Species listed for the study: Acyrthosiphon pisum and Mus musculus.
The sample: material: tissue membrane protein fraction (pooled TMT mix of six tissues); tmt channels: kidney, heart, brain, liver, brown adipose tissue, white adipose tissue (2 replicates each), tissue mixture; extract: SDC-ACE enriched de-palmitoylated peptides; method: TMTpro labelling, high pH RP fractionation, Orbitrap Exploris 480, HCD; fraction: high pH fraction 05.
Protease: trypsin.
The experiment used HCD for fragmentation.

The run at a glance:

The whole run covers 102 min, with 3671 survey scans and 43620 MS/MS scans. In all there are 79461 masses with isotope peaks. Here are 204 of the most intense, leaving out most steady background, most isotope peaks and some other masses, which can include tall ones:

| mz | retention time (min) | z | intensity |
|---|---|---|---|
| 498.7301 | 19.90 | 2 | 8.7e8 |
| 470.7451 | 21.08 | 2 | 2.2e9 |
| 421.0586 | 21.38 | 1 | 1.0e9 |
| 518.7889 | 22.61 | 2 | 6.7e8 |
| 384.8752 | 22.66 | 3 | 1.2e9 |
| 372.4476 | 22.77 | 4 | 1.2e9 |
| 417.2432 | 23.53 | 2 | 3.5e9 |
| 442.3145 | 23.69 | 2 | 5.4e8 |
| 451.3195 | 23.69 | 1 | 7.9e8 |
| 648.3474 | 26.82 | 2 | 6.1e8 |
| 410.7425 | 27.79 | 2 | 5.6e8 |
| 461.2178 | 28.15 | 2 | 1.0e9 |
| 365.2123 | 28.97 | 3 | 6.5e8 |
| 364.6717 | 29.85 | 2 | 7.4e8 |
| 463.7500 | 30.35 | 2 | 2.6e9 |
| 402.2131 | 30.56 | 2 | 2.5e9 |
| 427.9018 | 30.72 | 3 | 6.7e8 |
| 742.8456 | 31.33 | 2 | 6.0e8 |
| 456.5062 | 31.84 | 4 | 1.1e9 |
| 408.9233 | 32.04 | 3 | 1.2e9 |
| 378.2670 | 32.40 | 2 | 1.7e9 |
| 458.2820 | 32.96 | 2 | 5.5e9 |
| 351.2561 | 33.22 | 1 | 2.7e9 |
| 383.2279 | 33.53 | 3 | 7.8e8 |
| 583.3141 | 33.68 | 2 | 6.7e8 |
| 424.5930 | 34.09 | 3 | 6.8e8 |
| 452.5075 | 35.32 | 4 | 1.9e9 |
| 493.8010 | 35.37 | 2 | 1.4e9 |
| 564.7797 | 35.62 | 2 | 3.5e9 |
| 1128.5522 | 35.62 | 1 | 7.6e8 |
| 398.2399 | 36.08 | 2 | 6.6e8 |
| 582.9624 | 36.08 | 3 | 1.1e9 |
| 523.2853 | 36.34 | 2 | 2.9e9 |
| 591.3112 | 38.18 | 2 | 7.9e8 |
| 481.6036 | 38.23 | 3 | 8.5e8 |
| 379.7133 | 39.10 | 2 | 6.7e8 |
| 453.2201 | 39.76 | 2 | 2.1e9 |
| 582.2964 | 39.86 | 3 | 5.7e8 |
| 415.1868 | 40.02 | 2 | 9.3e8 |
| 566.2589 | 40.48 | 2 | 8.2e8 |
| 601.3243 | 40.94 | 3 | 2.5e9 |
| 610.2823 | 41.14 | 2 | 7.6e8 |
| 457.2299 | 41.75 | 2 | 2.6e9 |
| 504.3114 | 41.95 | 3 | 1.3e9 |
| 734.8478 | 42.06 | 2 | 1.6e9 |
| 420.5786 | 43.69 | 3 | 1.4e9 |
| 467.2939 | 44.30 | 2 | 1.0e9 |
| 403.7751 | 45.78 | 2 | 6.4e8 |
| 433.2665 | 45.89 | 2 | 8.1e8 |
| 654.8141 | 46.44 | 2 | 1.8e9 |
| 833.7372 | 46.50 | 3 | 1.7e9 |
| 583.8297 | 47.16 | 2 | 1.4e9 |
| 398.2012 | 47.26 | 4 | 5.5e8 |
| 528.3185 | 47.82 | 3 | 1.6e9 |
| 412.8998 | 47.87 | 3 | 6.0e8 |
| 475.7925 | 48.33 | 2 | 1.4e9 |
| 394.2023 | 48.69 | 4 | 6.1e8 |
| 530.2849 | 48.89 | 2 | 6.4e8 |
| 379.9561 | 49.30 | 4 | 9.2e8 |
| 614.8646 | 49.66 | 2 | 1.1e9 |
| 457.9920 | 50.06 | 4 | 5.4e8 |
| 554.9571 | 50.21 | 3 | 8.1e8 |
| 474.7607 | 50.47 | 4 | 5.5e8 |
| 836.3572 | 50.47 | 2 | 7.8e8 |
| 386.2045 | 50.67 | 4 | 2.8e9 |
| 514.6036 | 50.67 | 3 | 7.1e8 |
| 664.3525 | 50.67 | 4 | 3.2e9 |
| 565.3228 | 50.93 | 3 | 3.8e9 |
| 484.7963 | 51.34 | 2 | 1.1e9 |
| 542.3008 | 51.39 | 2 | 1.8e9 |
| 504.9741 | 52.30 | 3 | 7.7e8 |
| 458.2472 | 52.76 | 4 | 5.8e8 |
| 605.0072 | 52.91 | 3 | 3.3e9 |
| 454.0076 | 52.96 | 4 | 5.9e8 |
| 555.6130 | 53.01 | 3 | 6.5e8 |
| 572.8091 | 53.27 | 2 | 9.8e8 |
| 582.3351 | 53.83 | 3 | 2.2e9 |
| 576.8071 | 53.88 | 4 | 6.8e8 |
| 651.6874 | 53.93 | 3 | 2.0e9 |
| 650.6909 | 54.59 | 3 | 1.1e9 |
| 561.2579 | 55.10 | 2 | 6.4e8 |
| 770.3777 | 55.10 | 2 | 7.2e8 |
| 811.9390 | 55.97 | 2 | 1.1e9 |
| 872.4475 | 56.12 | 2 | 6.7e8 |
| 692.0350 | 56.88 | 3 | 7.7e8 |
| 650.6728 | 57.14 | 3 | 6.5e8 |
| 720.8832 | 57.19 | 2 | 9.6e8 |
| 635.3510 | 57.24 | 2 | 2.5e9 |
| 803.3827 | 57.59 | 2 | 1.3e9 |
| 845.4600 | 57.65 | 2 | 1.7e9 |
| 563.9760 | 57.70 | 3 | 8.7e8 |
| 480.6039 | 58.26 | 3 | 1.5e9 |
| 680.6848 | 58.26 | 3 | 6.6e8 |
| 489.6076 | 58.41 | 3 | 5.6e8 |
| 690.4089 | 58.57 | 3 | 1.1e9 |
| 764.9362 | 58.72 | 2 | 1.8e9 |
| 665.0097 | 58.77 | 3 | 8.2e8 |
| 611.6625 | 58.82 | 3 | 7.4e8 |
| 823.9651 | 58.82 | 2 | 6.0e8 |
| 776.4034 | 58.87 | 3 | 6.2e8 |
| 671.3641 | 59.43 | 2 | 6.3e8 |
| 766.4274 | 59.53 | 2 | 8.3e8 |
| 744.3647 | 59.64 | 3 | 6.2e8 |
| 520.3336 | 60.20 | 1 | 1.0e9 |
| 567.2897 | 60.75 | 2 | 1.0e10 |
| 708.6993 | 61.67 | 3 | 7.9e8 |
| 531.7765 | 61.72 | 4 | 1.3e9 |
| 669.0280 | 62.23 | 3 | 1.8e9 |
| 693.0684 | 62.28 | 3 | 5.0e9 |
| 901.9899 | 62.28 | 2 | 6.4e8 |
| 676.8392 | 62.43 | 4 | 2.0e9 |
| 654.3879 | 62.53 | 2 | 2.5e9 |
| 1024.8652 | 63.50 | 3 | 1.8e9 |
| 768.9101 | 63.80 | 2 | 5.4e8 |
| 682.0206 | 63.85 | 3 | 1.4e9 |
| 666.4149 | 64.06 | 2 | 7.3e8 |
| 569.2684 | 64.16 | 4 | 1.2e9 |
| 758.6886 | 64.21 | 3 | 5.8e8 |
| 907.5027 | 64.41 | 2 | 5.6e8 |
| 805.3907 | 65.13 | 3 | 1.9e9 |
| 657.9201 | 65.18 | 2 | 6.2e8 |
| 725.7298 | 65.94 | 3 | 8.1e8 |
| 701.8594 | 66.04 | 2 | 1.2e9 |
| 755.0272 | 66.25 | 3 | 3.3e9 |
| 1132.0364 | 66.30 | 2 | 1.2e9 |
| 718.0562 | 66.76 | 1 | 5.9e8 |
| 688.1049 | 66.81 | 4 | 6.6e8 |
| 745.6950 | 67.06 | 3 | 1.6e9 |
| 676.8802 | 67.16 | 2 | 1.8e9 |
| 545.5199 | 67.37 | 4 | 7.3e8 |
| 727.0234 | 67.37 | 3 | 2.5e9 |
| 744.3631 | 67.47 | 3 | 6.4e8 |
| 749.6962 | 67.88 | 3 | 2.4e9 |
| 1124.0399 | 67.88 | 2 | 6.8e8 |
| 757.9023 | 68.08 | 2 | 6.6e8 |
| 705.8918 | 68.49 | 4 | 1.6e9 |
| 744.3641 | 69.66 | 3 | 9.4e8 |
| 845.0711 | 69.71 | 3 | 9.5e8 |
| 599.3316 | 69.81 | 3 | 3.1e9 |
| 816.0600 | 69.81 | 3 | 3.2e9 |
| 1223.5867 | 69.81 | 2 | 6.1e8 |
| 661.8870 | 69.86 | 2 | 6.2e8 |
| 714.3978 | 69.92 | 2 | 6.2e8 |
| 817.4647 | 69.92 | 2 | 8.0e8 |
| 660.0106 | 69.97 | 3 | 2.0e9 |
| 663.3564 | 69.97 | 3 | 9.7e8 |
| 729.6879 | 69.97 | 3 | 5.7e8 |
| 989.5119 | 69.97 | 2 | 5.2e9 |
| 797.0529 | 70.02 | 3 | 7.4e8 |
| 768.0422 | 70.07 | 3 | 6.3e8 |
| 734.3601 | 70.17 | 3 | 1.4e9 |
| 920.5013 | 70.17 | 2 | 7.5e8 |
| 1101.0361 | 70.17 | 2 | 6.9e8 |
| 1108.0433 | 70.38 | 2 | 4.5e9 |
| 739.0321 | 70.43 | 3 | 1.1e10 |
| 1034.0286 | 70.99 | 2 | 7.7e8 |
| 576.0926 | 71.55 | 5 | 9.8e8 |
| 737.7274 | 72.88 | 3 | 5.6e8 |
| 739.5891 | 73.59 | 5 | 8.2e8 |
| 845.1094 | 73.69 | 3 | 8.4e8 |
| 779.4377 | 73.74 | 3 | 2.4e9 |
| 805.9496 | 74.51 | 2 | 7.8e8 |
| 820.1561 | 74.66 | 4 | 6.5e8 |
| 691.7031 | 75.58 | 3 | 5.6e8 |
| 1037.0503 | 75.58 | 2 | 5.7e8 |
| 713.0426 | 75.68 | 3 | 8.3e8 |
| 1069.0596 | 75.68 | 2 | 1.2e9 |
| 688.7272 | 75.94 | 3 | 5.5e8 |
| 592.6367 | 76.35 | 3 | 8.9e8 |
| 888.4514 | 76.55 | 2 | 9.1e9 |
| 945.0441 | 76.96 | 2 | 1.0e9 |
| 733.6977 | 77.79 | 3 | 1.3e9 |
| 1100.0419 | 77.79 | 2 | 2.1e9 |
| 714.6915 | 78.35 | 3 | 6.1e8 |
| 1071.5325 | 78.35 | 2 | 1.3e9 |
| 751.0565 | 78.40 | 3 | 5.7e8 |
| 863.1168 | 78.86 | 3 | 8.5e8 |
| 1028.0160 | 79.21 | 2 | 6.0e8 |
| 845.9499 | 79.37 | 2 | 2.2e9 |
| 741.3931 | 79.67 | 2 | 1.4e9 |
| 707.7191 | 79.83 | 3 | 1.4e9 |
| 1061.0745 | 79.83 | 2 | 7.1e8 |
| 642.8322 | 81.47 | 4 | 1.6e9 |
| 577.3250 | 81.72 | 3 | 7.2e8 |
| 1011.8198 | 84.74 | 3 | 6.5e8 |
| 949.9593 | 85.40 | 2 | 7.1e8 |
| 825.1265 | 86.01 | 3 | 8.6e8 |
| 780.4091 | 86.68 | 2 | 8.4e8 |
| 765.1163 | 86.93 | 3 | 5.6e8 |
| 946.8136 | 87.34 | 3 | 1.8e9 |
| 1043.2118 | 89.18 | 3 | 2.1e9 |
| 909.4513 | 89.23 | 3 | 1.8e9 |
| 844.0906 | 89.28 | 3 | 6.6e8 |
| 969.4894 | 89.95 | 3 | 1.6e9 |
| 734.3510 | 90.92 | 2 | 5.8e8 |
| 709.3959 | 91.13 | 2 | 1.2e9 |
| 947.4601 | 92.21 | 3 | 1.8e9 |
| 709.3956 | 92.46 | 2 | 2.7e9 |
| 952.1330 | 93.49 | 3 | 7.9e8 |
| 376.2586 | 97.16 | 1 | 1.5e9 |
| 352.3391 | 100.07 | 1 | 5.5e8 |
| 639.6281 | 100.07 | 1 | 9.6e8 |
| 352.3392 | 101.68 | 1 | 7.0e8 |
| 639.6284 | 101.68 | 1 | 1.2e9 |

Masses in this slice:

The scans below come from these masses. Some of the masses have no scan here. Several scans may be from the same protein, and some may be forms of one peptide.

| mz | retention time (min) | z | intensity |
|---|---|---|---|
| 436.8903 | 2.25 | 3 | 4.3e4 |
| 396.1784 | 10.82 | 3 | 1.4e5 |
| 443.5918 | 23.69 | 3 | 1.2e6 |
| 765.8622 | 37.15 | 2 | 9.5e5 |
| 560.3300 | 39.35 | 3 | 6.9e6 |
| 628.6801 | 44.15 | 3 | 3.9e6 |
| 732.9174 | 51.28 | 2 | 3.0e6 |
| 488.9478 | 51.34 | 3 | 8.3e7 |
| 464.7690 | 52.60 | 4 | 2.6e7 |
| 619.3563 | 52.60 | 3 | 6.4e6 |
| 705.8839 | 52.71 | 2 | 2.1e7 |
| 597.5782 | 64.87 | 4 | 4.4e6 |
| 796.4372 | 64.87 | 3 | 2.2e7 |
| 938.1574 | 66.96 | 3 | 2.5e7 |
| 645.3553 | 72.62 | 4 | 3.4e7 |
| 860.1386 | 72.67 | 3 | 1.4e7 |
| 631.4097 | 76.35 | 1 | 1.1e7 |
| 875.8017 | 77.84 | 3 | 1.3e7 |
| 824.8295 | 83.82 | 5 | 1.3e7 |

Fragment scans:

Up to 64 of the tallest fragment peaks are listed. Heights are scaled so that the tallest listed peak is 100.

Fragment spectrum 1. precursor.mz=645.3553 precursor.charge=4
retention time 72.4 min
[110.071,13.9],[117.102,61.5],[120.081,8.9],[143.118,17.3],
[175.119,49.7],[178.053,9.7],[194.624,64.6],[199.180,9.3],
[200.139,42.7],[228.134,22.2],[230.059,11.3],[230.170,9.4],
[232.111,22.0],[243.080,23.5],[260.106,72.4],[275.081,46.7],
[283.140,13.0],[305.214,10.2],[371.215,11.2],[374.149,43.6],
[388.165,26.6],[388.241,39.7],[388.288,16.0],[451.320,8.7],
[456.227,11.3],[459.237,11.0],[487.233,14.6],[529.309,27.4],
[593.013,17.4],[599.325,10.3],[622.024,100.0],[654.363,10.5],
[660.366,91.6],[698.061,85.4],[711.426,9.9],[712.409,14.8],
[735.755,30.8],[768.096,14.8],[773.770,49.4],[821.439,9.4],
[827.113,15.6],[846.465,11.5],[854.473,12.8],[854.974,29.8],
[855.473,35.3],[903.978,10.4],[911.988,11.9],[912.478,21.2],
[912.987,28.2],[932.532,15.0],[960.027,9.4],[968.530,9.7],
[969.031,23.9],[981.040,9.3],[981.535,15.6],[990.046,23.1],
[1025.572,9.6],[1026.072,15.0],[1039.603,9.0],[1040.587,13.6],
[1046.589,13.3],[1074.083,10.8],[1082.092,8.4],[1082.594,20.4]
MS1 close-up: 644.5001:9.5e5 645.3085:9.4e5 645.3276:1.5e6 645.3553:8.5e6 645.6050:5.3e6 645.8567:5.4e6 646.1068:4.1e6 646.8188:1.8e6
Likeliest peptide: VC[+57.0215]NLIDSGTK[+304.2071]EGASILLDGRR
Assignment confidence: confident
Peak assignments: 622.024 y15^3; 660.366 y16^3; 698.061 y17^3; 260.106 b2; 194.624 y3^2; 175.119 y1; 773.770 y19^3; 275.081 internal-C[+57.0215]N; 374.149 b3; 200.139 internal-NL-CO; 388.241 y3; 735.755 y18^3; 529.309 y10^2; 388.165 internal-C[+57.0215]NL; 990.046 y16^2; 228.134 internal-NL; 232.111 a2; 593.013 y14^3; 827.113 y20^3; 981.535 y16-NH3^2; 932.532 y15^2; 712.409 y6-NH3; 487.233 b4; 1040.587 y10-NH3; 1046.589 y17^2; 371.215 y3-NH3; 459.237 a4; 599.325 y5-NH3; 305.214 whole tag; 711.426 y6-H2O; 981.040 y16-H2O^2; 1039.603 y10-H2O

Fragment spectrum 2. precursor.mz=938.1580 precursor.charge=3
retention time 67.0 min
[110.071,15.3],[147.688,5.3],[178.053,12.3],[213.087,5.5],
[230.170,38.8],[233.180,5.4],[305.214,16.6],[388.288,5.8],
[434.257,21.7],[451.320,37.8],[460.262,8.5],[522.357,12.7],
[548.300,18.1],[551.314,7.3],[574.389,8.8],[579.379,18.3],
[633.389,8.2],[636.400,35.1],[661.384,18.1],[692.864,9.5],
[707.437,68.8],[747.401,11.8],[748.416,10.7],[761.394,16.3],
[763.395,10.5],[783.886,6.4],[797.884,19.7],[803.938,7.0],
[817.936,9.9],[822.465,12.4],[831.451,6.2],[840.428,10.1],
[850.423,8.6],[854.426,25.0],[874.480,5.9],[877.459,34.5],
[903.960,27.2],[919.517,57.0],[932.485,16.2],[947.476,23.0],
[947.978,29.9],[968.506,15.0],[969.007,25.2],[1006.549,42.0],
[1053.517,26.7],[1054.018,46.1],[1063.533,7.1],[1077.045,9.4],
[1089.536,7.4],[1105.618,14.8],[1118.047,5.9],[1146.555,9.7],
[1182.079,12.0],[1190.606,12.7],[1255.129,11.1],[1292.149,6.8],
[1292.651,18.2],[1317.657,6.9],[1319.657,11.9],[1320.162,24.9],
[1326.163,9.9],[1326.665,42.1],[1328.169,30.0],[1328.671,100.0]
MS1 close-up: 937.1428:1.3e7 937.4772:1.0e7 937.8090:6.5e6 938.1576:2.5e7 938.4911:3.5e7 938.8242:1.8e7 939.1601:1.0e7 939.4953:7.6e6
Likeliest peptide: [+304.2071]-ENISEWRNC[+57.0215]TIVSPDAGGAK[+304.2071]
Assignment confidence: confident
Peak assignments: 707.437 y5; 919.517 y7; 1054.018 b15^2+i; 1006.549 y8; 451.320 y1; 636.400 y4; 877.459 b5; 947.978 b13^2+i; 903.960 b12^2; 1053.517 b15^2; 969.007 y15^2+i; 854.426 b11^2; 947.476 b13^2; 434.257 b1; 797.884 b10^2; 579.379 y3; 548.300 b2; 661.384 b3; 305.214 whole tag; 932.485 precursor-NH3^3; 968.506 y15^2; 1105.618 y9; 522.357 y2; 822.465 y6; 748.416 b4; 460.262 y7^2; 633.389 a3; 1063.533 b6; 213.087 internal-PD

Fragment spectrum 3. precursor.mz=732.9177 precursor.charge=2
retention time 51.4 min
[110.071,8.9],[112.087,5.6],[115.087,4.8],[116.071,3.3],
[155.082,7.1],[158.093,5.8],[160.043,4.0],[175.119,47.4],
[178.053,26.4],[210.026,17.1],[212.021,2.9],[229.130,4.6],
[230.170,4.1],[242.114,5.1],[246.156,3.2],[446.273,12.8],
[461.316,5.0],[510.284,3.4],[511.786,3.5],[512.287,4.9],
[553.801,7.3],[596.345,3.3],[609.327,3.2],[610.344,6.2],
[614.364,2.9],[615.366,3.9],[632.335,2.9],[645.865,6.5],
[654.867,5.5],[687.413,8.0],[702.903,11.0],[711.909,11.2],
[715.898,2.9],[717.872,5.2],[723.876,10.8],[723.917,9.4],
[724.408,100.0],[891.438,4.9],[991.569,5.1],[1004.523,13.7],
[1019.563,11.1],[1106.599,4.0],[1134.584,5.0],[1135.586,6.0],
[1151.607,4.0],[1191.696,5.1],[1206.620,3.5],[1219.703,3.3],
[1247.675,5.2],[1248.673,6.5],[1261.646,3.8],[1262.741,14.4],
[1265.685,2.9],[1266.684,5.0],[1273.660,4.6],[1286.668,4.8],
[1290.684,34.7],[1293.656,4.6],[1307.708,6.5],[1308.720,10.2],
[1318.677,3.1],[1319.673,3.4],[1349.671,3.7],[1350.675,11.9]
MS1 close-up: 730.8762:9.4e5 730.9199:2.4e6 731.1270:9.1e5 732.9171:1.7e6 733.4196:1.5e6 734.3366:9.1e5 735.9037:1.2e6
Likeliest peptide: [+304.2071]-RIC[+57.0215]VGESLAR
Assignment confidence: confident
Peak assignments: 724.408 precursor-NH3^2; 175.119 y1; 1004.523 y9; 446.273 y4; 1019.563 b6; 723.917 precursor-H2O^2; 553.801 b7^2; 645.865 b9^2; 610.344 b8^2; 158.093 y1-NH3; 112.087 Imm-R-NH3; 991.569 a6; 461.316 b1; 891.438 y8; 229.130 y2-NH3; 1106.599 b7; 510.284 b6^2; 246.156 y2; 632.335 y6

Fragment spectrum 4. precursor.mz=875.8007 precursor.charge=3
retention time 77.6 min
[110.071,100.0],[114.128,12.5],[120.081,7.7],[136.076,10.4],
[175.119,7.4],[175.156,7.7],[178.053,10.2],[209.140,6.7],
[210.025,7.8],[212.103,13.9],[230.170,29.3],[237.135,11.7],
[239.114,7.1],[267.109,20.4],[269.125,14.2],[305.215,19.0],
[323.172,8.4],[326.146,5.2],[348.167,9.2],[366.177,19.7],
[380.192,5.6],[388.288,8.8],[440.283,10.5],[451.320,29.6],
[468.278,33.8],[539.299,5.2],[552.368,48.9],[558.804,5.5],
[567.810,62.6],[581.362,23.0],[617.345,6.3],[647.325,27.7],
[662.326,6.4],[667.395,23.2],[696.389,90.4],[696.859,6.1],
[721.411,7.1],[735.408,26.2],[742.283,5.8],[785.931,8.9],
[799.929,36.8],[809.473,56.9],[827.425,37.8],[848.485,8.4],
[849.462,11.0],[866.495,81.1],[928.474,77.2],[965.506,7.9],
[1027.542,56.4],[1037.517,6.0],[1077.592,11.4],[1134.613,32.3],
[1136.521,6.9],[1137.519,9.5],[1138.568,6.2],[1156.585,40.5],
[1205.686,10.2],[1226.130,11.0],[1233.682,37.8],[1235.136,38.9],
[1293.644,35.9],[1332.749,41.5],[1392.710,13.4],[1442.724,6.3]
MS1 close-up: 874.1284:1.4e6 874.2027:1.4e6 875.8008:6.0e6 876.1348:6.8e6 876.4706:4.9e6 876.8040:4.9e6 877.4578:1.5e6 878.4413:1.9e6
Likeliest peptide: [+304.2071]-YIDLGPNGVVHEVTC[+57.0215]DTK[+304.2071]
Assignment confidence: confident
Peak assignments: 110.071 Imm-H; 696.389 b3; 866.495 b5; 928.474 y5; 809.473 b4; 1027.542 y6; 552.368 y2; 1332.749 b10; 1156.585 y7; 827.425 y4; 1233.682 b9; 799.929 b12^2; 1293.644 y8; 468.278 b1; 1134.613 b8; 451.320 y1; 647.325 y8^2; 735.408 b11^2; 667.395 y3; 581.362 b2; 267.109 internal-HE; 366.177 internal-VHE; 305.215 whole tag; 269.125 internal-GPN; 212.103 internal-PN; 1392.710 y9; 237.135 internal-VH; 1077.592 b7; 849.462 b13^2; 440.283 a1; 136.076 Imm-Y; 1205.686 a9; 348.167 internal-VHE-H2O; 848.485 b5-H2O; 965.506 y15^2; 239.114 internal-HE-CO; 209.140 internal-VH-CO; 1138.568 y7-H2O; 696.859 y9^2; 1037.517 b16^2; 326.146 internal-GPNG

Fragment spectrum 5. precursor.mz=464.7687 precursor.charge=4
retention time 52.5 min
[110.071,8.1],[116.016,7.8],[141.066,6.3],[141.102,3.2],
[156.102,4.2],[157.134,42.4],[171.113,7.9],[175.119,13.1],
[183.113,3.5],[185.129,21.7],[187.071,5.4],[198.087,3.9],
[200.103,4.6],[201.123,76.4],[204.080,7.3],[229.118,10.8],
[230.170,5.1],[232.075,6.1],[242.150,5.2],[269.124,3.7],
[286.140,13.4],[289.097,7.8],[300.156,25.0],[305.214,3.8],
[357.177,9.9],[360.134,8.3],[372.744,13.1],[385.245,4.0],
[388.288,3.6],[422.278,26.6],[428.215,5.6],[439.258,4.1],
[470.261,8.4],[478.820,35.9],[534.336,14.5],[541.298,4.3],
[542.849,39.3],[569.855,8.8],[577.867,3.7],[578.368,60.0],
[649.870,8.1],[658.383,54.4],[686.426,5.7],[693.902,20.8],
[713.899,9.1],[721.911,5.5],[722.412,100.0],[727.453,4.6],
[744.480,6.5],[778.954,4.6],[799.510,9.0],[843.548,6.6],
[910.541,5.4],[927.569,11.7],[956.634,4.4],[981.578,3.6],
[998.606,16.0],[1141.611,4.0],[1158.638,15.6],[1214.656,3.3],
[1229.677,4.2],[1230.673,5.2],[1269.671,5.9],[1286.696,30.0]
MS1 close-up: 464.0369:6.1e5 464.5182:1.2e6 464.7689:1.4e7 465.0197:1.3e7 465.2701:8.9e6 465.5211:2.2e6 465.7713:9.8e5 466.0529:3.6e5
Likeliest peptide: LADIGAC[+57.0215]AQIVHK[+304.2071]R
Assignment confidence: confident
Peak assignments: 722.412 y10^2; 201.123 internal-DI-CO; 578.368 y7^2; 658.383 y8^2; 157.134 a2; 542.849 y6^2; 478.820 y5^2; 422.278 y4^2; 300.156 b3; 185.129 b2; 693.902 y9^2; 534.336 y6-NH3^2; 286.140 internal-DIG; 372.744 y3^2; 175.119 y1; 229.118 internal-DI; 357.177 internal-ADIG; 713.899 y10-NH3^2; 569.855 y7-NH3^2; 470.261 b5; 360.134 internal-C[+57.0215]AQ; 110.071 Imm-H; 649.870 y8-NH3^2; 171.113 internal-IG; 289.097 internal-GAC[+57.0215]; 204.080 internal-AC[+57.0215]-CO; 843.548 y4; 744.480 y3; 232.075 internal-AC[+57.0215]; 187.071 internal-AD; 242.150 internal-QI; 778.954 y11^2; 727.453 y3-NH3; 200.103 internal-AQ; 956.634 y5; 541.298 b6; 439.258 y8^3; 305.214 whole tag

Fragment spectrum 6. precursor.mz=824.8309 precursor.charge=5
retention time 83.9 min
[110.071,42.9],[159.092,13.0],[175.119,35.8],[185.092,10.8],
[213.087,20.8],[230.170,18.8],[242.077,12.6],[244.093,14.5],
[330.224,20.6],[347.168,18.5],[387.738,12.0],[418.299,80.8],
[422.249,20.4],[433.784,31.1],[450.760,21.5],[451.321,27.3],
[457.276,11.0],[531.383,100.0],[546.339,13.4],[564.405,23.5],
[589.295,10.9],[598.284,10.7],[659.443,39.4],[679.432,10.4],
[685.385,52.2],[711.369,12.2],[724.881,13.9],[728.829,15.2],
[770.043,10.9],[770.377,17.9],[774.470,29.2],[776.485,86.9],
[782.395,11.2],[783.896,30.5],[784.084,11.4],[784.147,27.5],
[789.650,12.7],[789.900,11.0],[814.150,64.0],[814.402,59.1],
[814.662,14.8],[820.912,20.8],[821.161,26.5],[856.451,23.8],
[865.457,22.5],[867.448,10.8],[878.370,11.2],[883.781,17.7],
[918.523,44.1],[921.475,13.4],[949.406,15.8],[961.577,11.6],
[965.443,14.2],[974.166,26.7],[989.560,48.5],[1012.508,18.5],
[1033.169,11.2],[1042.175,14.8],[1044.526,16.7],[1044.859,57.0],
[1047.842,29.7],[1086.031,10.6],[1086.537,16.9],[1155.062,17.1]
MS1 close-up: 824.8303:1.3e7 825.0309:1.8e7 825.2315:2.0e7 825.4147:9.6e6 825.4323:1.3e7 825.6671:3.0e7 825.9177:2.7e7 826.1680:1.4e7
Likeliest peptide: [+304.2071]-LLQDSGAPDGTLNIIHGQHDAVN[+0.9840]FIC[+57.0215]DHPDIK[+304.2071]
Assignment confidence: probable
Not ruled out: [+304.2071]-LLQDSGAPDGTLNIIHGQHDAVNFIC[+57.0215]DHPDIK[+304.2071] via the M+1 peak (unlikely)
A deamidated peptide is hard to tell from a heavier isotope of the unmodified one.
Peak assignments (best match): 531.383 b2; 776.485 y4; 418.299 b1; 1044.859 y25^3+i; 989.560 b7; 918.523 b6; 110.071 Imm-H; 659.443 b3; 774.470 b4; 451.321 y1; 564.405 y2; 770.377 y17^3+i; 1086.537 y16^2+i; 1044.526 y25^3; 724.881 y9^2; 782.395 y10^2; 457.276 y5^2; 770.043 y17^3; 867.448 y12^2; 598.284 internal-PDGTLN; 1086.031 y16^2; 679.432 y3

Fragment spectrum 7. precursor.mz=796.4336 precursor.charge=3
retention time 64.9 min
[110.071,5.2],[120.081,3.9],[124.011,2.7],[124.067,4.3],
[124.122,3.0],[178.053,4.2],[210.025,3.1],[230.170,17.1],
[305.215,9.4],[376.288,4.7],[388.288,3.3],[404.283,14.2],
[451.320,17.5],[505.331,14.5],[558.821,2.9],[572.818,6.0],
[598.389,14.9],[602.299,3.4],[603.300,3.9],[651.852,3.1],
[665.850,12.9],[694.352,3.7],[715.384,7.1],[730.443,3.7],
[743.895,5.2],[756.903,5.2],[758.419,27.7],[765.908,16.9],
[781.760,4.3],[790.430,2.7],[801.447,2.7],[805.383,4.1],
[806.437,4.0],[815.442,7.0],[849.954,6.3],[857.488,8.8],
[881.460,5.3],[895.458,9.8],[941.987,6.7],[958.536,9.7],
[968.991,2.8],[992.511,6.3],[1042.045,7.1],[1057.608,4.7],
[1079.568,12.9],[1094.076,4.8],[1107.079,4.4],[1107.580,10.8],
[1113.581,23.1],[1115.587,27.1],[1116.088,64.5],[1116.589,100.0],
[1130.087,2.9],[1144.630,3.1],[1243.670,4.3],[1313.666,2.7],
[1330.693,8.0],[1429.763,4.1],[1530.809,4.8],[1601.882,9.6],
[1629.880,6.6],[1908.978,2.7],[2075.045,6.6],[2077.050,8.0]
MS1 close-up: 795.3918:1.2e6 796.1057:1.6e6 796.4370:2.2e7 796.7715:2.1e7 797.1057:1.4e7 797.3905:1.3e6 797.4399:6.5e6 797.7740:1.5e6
Likeliest peptide: [+304.2071]-VTPQREEGEVTVC[+57.0215]FK[+304.2071]
Assignment confidence: confident
Peak assignments: 758.419 y3; 451.320 y1; 765.908 b11^2; 598.389 y2; 505.331 b2; 404.283 b1; 665.850 b9^2; 895.458 b13^2; 958.536 y5; 1601.882 a12; 305.215 whole tag; 857.488 y4; 1330.693 b9; 715.384 b10^2; 815.442 b12^2; 941.987 y13^2; 1629.880 b12; 992.511 y14^2; 572.818 b7^2; 756.903 b11-H2O^2; 1530.809 b11; 376.288 a1; 1057.608 y6; 1243.670 y8; 1429.763 b10; 806.437 b12-H2O^2; 120.081 Imm-F; 730.443 b4; 1144.630 b7; 968.991 b14^2; 1313.666 b9-NH3; 790.430 precursor-H2O^3

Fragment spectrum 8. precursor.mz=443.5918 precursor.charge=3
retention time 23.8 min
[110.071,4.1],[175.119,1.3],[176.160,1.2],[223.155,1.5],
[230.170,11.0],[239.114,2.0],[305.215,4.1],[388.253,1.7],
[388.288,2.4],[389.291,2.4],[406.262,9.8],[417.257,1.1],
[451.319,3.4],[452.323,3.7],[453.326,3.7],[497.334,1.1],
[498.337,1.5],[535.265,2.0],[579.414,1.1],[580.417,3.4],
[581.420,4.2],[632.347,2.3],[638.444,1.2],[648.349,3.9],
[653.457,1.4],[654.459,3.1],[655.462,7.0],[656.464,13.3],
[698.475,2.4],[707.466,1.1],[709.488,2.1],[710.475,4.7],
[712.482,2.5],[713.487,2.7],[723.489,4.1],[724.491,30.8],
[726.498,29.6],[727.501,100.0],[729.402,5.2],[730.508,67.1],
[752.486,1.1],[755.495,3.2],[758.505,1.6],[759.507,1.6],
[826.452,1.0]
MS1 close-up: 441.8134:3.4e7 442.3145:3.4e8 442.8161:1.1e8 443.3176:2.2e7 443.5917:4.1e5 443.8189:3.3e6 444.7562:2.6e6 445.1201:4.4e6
Likeliest peptide: [+304.2071]-TPPSWARPL
Assignment confidence: possible
Peak assignments: 406.262 b1; 729.402 y6; 305.215 whole tag; 826.452 y7

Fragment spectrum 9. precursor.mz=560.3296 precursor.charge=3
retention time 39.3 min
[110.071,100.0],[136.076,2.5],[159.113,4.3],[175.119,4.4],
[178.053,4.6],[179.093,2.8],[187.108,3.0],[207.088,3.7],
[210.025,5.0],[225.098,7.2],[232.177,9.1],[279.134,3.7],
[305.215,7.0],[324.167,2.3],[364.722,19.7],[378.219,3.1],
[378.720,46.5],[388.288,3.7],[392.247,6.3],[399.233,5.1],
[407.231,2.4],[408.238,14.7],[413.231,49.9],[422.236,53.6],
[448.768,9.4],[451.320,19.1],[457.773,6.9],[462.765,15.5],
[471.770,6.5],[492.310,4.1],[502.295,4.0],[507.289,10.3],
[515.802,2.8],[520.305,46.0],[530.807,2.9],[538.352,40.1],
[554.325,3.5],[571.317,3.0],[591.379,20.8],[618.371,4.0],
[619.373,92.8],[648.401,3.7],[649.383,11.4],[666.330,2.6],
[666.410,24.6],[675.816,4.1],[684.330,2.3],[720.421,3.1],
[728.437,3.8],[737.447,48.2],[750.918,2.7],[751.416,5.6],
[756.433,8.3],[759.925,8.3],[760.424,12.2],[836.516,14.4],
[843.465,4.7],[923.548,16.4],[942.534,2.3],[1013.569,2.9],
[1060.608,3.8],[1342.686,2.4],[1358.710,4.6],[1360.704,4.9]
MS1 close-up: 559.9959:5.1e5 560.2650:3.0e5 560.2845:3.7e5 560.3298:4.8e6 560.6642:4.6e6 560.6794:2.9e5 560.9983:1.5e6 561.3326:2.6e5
Likeliest peptide: [+304.2071]-SQVHSVAQSK[+304.2071]
Assignment confidence: confident
Peak assignments: 110.071 Imm-H; 619.373 b3; 422.236 b5^2; 413.231 b5-H2O^2; 737.447 y4; 378.720 b4^2; 520.305 b2; 538.352 y2; 666.410 y3; 591.379 a3; 451.320 y1; 923.548 y6; 462.765 b6-H2O^2; 836.516 y5; 649.383 y3-NH3; 507.289 b7^2; 756.433 b4; 225.098 internal-HS; 305.215 whole tag; 471.770 b6^2; 392.247 b1; 843.465 b5; 159.113 internal-SV-CO; 492.310 a2; 502.295 b2-H2O; 1060.608 y7; 728.437 a4; 648.401 y3-H2O; 207.088 internal-HS-H2O; 554.325 precursor-H2O^3; 720.421 y4-NH3; 187.108 internal-SV; 571.317 b8^2; 1013.569 b7; 530.807 y7^2; 324.167 internal-VHS; 942.534 b6

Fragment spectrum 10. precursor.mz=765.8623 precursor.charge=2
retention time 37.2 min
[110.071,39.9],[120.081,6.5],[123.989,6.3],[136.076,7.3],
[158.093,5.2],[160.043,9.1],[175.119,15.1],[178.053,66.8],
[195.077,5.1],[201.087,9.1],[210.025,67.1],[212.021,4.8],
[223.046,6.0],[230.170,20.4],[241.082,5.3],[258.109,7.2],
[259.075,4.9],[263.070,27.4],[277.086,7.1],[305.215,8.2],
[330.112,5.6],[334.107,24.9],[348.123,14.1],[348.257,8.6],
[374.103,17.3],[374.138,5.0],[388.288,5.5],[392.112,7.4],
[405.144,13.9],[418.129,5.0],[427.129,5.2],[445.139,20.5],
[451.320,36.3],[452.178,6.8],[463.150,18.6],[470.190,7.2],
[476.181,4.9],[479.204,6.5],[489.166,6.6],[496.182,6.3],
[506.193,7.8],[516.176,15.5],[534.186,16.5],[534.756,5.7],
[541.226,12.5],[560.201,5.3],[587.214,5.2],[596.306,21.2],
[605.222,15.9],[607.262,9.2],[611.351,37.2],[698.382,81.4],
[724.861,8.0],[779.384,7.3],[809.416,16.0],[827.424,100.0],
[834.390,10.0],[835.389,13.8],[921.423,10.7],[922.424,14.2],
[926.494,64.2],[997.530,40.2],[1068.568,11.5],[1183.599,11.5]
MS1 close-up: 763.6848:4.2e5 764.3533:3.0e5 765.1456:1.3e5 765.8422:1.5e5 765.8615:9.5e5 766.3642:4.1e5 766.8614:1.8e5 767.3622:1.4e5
Likeliest peptide: AEM[+15.9949]DAAVESC[+57.0215]K[+304.2071]
Assignment confidence: confident
Peak assignments: 827.424 y4; 698.382 y3; 926.494 y5; 997.530 y6; 611.351 y2; 451.320 y1; 263.070 internal-M[+15.9949]D; 334.107 internal-M[+15.9949]DA; 445.139 b4-H2O; 463.150 b4; 374.103 internal-EM[+15.9949]D-H2O; 534.186 b5; 809.416 y4-H2O; 605.222 b6; 516.176 b5-H2O; 348.123 b3; 405.144 internal-M[+15.9949]DAA; 541.226 b6-CH4SO; 1183.599 y8; 1068.568 y7; 201.087 b2; 305.215 whole tag; 506.193 a5; 392.112 internal-EM[+15.9949]D; 470.190 b5-CH4SO; 258.109 internal-DAA; 277.086 internal-EM[+15.9949]; 330.112 b3-H2O; 587.214 b6-H2O; 476.181 internal-VESC[+57.0215]; 259.075 internal-EM[+15.9949]-H2O

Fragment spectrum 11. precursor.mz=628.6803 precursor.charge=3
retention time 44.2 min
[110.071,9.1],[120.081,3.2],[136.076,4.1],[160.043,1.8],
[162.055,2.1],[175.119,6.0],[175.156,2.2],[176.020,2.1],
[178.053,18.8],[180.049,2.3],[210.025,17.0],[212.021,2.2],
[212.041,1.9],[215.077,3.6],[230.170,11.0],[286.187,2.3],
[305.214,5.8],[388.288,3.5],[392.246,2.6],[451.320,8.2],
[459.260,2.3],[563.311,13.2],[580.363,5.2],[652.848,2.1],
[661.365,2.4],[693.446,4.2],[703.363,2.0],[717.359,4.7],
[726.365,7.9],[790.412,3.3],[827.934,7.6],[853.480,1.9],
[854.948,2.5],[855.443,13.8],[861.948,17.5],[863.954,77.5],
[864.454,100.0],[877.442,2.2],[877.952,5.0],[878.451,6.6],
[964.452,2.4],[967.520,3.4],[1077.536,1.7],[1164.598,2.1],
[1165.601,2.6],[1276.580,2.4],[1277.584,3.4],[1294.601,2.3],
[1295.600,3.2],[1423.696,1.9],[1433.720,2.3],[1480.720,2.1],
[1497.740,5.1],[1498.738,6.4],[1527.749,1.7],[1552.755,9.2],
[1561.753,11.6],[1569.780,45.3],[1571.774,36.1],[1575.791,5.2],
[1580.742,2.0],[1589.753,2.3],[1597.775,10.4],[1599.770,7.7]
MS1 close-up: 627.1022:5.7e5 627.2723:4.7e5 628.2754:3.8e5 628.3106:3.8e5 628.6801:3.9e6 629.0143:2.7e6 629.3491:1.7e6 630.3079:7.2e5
Likeliest peptide: [+304.2071]-SGNPTRNC[+57.0215]LEK[+304.2071]
Assignment confidence: probable
Peak assignments: 563.311 b3; 451.320 y1; 305.214 whole tag; 580.363 y2; 717.359 b10^2; 693.446 y3; 967.520 y5; 392.246 b1; 661.365 y8^2; 1433.720 b10; 459.260 b6^2; 853.480 y4

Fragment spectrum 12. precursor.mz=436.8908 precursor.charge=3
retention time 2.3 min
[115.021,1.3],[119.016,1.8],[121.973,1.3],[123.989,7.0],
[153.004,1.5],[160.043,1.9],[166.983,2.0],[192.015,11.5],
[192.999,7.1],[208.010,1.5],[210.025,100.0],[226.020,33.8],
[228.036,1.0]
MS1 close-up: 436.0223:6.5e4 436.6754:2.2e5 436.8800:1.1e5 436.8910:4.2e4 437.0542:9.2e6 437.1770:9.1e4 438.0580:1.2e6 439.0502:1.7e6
Likeliest peptide: not identified

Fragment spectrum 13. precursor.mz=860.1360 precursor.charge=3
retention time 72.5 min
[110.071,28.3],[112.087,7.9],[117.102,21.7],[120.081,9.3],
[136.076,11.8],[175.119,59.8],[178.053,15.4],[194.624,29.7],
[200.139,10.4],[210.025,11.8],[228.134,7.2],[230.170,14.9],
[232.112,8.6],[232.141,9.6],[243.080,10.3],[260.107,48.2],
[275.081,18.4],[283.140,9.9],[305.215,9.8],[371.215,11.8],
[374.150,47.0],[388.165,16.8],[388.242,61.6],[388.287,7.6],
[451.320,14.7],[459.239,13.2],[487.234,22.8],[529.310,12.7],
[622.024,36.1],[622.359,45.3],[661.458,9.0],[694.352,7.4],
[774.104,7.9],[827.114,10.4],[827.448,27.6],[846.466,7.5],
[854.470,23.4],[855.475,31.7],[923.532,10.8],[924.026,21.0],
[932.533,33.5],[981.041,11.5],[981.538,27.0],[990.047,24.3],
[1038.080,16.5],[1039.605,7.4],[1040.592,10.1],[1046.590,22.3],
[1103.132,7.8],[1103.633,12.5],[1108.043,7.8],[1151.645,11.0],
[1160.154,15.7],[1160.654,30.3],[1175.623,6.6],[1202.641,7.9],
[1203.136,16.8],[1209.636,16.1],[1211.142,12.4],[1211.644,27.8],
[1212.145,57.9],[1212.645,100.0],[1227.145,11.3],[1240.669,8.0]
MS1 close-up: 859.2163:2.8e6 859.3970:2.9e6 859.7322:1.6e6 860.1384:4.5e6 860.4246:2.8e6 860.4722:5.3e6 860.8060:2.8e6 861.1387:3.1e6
Same neutral mass as scan 1, in a different charge state and at about the same time. Shared peaks include that scan's y1, y3, y3^2, y10^2, y15^2, y16^2, y17^2 and y20^3.
Likeliest peptide: VC[+57.0215]NLIDSGTK[+304.2071]EGASILLDGRR
Assignment confidence: probable
Peak assignments: 388.242 y3; 175.119 y1; 260.107 b2; 374.150 b3; 932.533 y15^2; 1160.654 y19^2+i; 194.624 y3^2; 827.448 y20^3+i; 981.538 y16-NH3^2; 990.047 y16^2; 487.234 b4; 1046.590 y17^2; 924.026 y15-NH3^2; 275.081 internal-C[+57.0215]N; 388.165 internal-C[+57.0215]NL; 1203.136 b20^2+i; 1038.080 y17-NH3^2; 1160.154 y19^2; 459.239 a4; 529.310 y10^2; 1103.633 y18^2+i; 371.215 y3-NH3; 981.041 y16-H2O^2; 1151.645 y19-NH3^2; 923.532 y15-H2O^2; 200.139 internal-NL-CO; 827.114 y20^3; 1040.592 y10-NH3; 305.215 whole tag; 232.112 a2; 112.087 Imm-R-NH3; 1202.641 b20^2; 1103.132 y18^2; 1039.605 y10-H2O; 228.134 internal-NL

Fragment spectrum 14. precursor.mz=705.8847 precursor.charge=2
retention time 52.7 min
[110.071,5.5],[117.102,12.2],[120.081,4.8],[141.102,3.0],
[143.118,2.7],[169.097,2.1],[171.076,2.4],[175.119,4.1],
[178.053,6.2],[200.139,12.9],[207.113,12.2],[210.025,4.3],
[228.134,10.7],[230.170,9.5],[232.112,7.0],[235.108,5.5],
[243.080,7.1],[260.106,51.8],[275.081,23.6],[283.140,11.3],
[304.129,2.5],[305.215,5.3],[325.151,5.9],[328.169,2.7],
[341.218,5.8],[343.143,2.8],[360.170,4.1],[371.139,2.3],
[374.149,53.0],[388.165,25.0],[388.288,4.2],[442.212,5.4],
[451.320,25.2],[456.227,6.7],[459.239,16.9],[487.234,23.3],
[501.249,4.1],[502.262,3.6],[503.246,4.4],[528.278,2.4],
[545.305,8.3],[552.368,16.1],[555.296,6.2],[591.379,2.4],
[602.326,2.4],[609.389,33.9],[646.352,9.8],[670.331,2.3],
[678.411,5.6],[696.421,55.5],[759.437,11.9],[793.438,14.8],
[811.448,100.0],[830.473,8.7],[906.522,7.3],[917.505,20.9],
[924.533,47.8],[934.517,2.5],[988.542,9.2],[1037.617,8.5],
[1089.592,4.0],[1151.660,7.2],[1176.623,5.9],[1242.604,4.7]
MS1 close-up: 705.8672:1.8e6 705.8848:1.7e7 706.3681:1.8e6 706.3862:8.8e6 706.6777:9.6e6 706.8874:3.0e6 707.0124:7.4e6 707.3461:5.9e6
Compared with scan 13, the neutral mass is about 1167.63 Da lighter. Shared peaks include that scan's b2, b3 and b4.
Likeliest peptide: VC[+57.0215]NLIDSGTK[+304.2071]
Assignment confidence: confident
Peak assignments: 811.448 y5; 696.421 y4; 374.149 b3; 260.106 b2; 924.533 y6; 609.389 y3; 451.320 y1; 388.165 internal-C[+57.0215]NL; 275.081 internal-C[+57.0215]N; 487.234 b4; 459.239 a4; 552.368 y2; 793.438 y5-H2O; 200.139 internal-NL-CO; 228.134 internal-NL; 1037.617 y7; 906.522 y6-H2O; 1151.660 y8; 232.112 a2; 341.218 internal-NLI; 678.411 y4-H2O; 305.215 whole tag; 501.249 internal-C[+57.0215]NLI; 591.379 y3-H2O

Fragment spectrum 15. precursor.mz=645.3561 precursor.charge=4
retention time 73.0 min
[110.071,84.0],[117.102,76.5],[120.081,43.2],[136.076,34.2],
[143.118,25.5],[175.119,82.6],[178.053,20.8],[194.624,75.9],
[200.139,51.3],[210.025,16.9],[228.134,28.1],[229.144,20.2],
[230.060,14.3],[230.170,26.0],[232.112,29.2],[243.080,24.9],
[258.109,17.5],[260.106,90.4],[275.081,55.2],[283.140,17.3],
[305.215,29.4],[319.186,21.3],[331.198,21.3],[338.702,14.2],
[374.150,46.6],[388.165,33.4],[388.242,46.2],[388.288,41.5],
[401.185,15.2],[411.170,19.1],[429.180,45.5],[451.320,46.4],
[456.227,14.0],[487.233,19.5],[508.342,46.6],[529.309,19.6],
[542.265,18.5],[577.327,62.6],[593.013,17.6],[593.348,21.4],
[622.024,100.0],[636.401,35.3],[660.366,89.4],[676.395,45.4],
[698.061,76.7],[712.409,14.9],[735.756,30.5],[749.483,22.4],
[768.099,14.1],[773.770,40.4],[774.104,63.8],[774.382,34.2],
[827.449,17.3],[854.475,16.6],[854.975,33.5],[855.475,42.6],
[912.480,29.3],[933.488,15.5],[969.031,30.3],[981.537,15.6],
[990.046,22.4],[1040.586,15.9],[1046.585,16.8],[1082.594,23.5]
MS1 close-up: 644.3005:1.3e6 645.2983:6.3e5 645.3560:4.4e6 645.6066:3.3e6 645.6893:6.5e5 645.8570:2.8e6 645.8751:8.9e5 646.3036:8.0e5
The same precursor as scan 1. Shared peaks include that scan's y14^3, y15^3, y16^2, y16^3, y17^2, y17^3, y18^3 and y19^3.
Likeliest peptide: VC[+57.0215]NLIDSGTK[+304.2071]EGASILLDGRR
Assignment confidence: probable
Peak assignments: 622.024 y15^3; 260.106 b2; 660.366 y16^3; 175.119 y1; 698.061 y17^3; 194.624 y3^2; 774.104 y19^3+i; 374.150 b3; 388.242 y3; 773.770 y19^3; 388.165 internal-C[+57.0215]NL; 735.756 y18^3; 305.215 whole tag; 232.112 a2; 990.046 y16^2; 593.348 y14^3+i; 529.309 y10^2; 487.233 b4; 593.013 y14^3; 258.109 internal-EGA; 1046.585 y17^2; 1040.586 y10-NH3; 981.537 y16-NH3^2; 712.409 y6-NH3

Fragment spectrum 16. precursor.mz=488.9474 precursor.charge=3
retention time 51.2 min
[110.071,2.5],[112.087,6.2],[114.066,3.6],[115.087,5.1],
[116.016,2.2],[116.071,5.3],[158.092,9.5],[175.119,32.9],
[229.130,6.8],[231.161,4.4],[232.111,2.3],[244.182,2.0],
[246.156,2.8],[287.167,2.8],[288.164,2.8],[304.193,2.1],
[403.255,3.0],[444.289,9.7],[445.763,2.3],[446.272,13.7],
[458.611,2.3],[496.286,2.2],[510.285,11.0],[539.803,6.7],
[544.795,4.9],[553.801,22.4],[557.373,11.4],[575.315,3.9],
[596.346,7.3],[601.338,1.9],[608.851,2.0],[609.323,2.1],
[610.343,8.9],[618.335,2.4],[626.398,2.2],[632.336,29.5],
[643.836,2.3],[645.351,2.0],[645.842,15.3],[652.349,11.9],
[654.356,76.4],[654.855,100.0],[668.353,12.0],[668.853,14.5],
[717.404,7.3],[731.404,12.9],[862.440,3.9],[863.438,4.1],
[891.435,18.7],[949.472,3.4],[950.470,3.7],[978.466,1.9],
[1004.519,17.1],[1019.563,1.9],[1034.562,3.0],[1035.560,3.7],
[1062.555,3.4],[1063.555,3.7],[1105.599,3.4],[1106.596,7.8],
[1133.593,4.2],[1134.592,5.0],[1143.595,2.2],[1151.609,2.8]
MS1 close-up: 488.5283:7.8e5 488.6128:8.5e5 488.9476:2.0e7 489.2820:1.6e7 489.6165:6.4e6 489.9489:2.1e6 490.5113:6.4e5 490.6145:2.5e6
The same neutral mass as scan 3, at another charge and at about the same time. Shared peaks include that scan's b7^2, b8^2, y1, y2, y4, y6, y8 and y9.
Likeliest peptide: [+304.2071]-RIC[+57.0215]VGESLAR
Assignment confidence: confident
Peak assignments: 175.119 y1; 632.336 y6; 553.801 b7^2; 891.435 y8; 1004.519 y9; 446.272 y4; 731.404 y7; 557.373 b2-NH3; 510.285 b6^2; 158.092 y1-NH3; 610.343 b8^2; 1106.596 b7; 717.404 b3-NH3; 229.130 y2-NH3; 112.087 Imm-R-NH3; 544.795 b7-H2O^2; 231.161 b1^2; 575.315 y5; 246.156 y2; 288.164 y5^2; 445.763 b5^2; 1019.563 b6; 601.338 b8-H2O^2

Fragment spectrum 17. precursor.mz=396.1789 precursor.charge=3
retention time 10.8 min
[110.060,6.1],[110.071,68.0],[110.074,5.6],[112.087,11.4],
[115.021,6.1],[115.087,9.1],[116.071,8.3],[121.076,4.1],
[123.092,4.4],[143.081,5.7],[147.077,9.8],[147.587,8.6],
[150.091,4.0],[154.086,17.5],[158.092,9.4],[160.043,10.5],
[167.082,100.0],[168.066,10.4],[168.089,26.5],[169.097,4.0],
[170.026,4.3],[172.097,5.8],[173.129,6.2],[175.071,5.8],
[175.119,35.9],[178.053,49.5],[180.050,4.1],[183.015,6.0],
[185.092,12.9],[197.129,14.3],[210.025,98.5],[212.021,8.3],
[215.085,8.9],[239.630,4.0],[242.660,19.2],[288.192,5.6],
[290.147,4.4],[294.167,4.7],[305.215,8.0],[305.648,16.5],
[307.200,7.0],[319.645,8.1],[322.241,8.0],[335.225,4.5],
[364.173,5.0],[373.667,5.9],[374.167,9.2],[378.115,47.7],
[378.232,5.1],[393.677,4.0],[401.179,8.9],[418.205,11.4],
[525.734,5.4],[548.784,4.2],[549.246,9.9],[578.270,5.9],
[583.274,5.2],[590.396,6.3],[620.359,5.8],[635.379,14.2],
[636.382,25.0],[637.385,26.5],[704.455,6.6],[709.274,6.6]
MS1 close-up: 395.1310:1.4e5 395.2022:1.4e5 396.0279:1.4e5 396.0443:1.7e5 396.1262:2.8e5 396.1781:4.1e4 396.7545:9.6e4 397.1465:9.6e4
Likeliest peptide: HRSPC[+57.0215]MQDR
Assignment confidence: confident
Peak assignments: 110.071 Imm-H; 175.119 y1; 112.087 Imm-R-NH3; 418.205 y3; 549.246 y4; 158.092 y1-NH3; 401.179 y3-NH3; 147.587 b2^2; 319.645 b5^2; 709.274 y5; 364.173 b3-NH3; 294.167 b2; 290.147 y2; 239.630 b4^2

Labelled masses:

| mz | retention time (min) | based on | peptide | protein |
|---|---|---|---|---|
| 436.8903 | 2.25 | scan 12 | no label | - |
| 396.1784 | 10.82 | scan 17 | HRSPC[+57.0215]MQDR | Cyp2c40 (or a close relative) |
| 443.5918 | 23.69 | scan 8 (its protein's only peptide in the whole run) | [+304.2071]-TPPSWARPL (only a guess) | Itfg2, if the peptide is right (rests on one peptide) |
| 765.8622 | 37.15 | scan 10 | AEM[+15.9949]DAAVESC[+57.0215]K[+304.2071] | Aldh6a1 |
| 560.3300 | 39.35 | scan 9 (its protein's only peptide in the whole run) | [+304.2071]-SQVHSVAQSK[+304.2071] | Col6a5 (rests on one peptide) |
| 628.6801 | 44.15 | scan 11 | [+304.2071]-SGNPTRNC[+57.0215]LEK[+304.2071] | Cth |
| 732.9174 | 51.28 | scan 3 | [+304.2071]-RIC[+57.0215]VGESLAR | Cyp2c40 |
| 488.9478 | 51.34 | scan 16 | [+304.2071]-RIC[+57.0215]VGESLAR | Cyp2c40 |
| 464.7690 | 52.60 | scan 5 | LADIGAC[+57.0215]AQIVHK[+304.2071]R | Cth |
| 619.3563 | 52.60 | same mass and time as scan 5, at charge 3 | LADIGAC[+57.0215]AQIVHK[+304.2071]R | Cth |
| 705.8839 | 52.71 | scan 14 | VC[+57.0215]NLIDSGTK[+304.2071] | Aldh6a1 |
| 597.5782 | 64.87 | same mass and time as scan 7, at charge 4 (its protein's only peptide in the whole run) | [+304.2071]-VTPQREEGEVTVC[+57.0215]FK[+304.2071] | Dctn4 (rests on one peptide) |
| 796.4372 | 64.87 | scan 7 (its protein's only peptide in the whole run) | [+304.2071]-VTPQREEGEVTVC[+57.0215]FK[+304.2071] | Dctn4 (rests on one peptide) |
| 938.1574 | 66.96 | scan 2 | [+304.2071]-ENISEWRNC[+57.0215]TIVSPDAGGAK[+304.2071] | Prps1 |
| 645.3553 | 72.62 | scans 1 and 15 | VC[+57.0215]NLIDSGTK[+304.2071]EGASILLDGRR | Aldh6a1 |
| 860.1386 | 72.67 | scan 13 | VC[+57.0215]NLIDSGTK[+304.2071]EGASILLDGRR | Aldh6a1 |
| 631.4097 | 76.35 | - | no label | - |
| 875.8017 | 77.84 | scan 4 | [+304.2071]-YIDLGPNGVVHEVTC[+57.0215]DTK[+304.2071] | Cyp2c40 |
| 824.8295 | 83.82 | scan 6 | [+304.2071]-LLQDSGAPDGTLNIIHGQHDAVN[+0.9840]FIC[+57.0215]DHPDIK[+304.2071] | Aldh6a1 |

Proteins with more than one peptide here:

- Scans 1, 6, 10, 13, 14 and 15: 4 peptides of Methylmalonate-semialdehyde/malonate-semialdehyde dehydrogenase [acylating], mitochondrial (Aldh6a1, Q9EQ20). These scans cover residues 77-87, 224-255 and 367-387 of its 535 residues.
- Scans 3, 4, 16 and 17: 3 peptides of Cytochrome P450 2C40 (Cyp2c40, P56657). These scans cover residues 334-342, 358-375 and 433-442 of its 491 residues. 1 of the peptides could also come from a close relative.
- Scans 5 and 11: 2 peptides of Cystathionine gamma-lyase (Cth, Q8VCN5). These scans cover residues 62-72 and 165-178 of its 398 residues.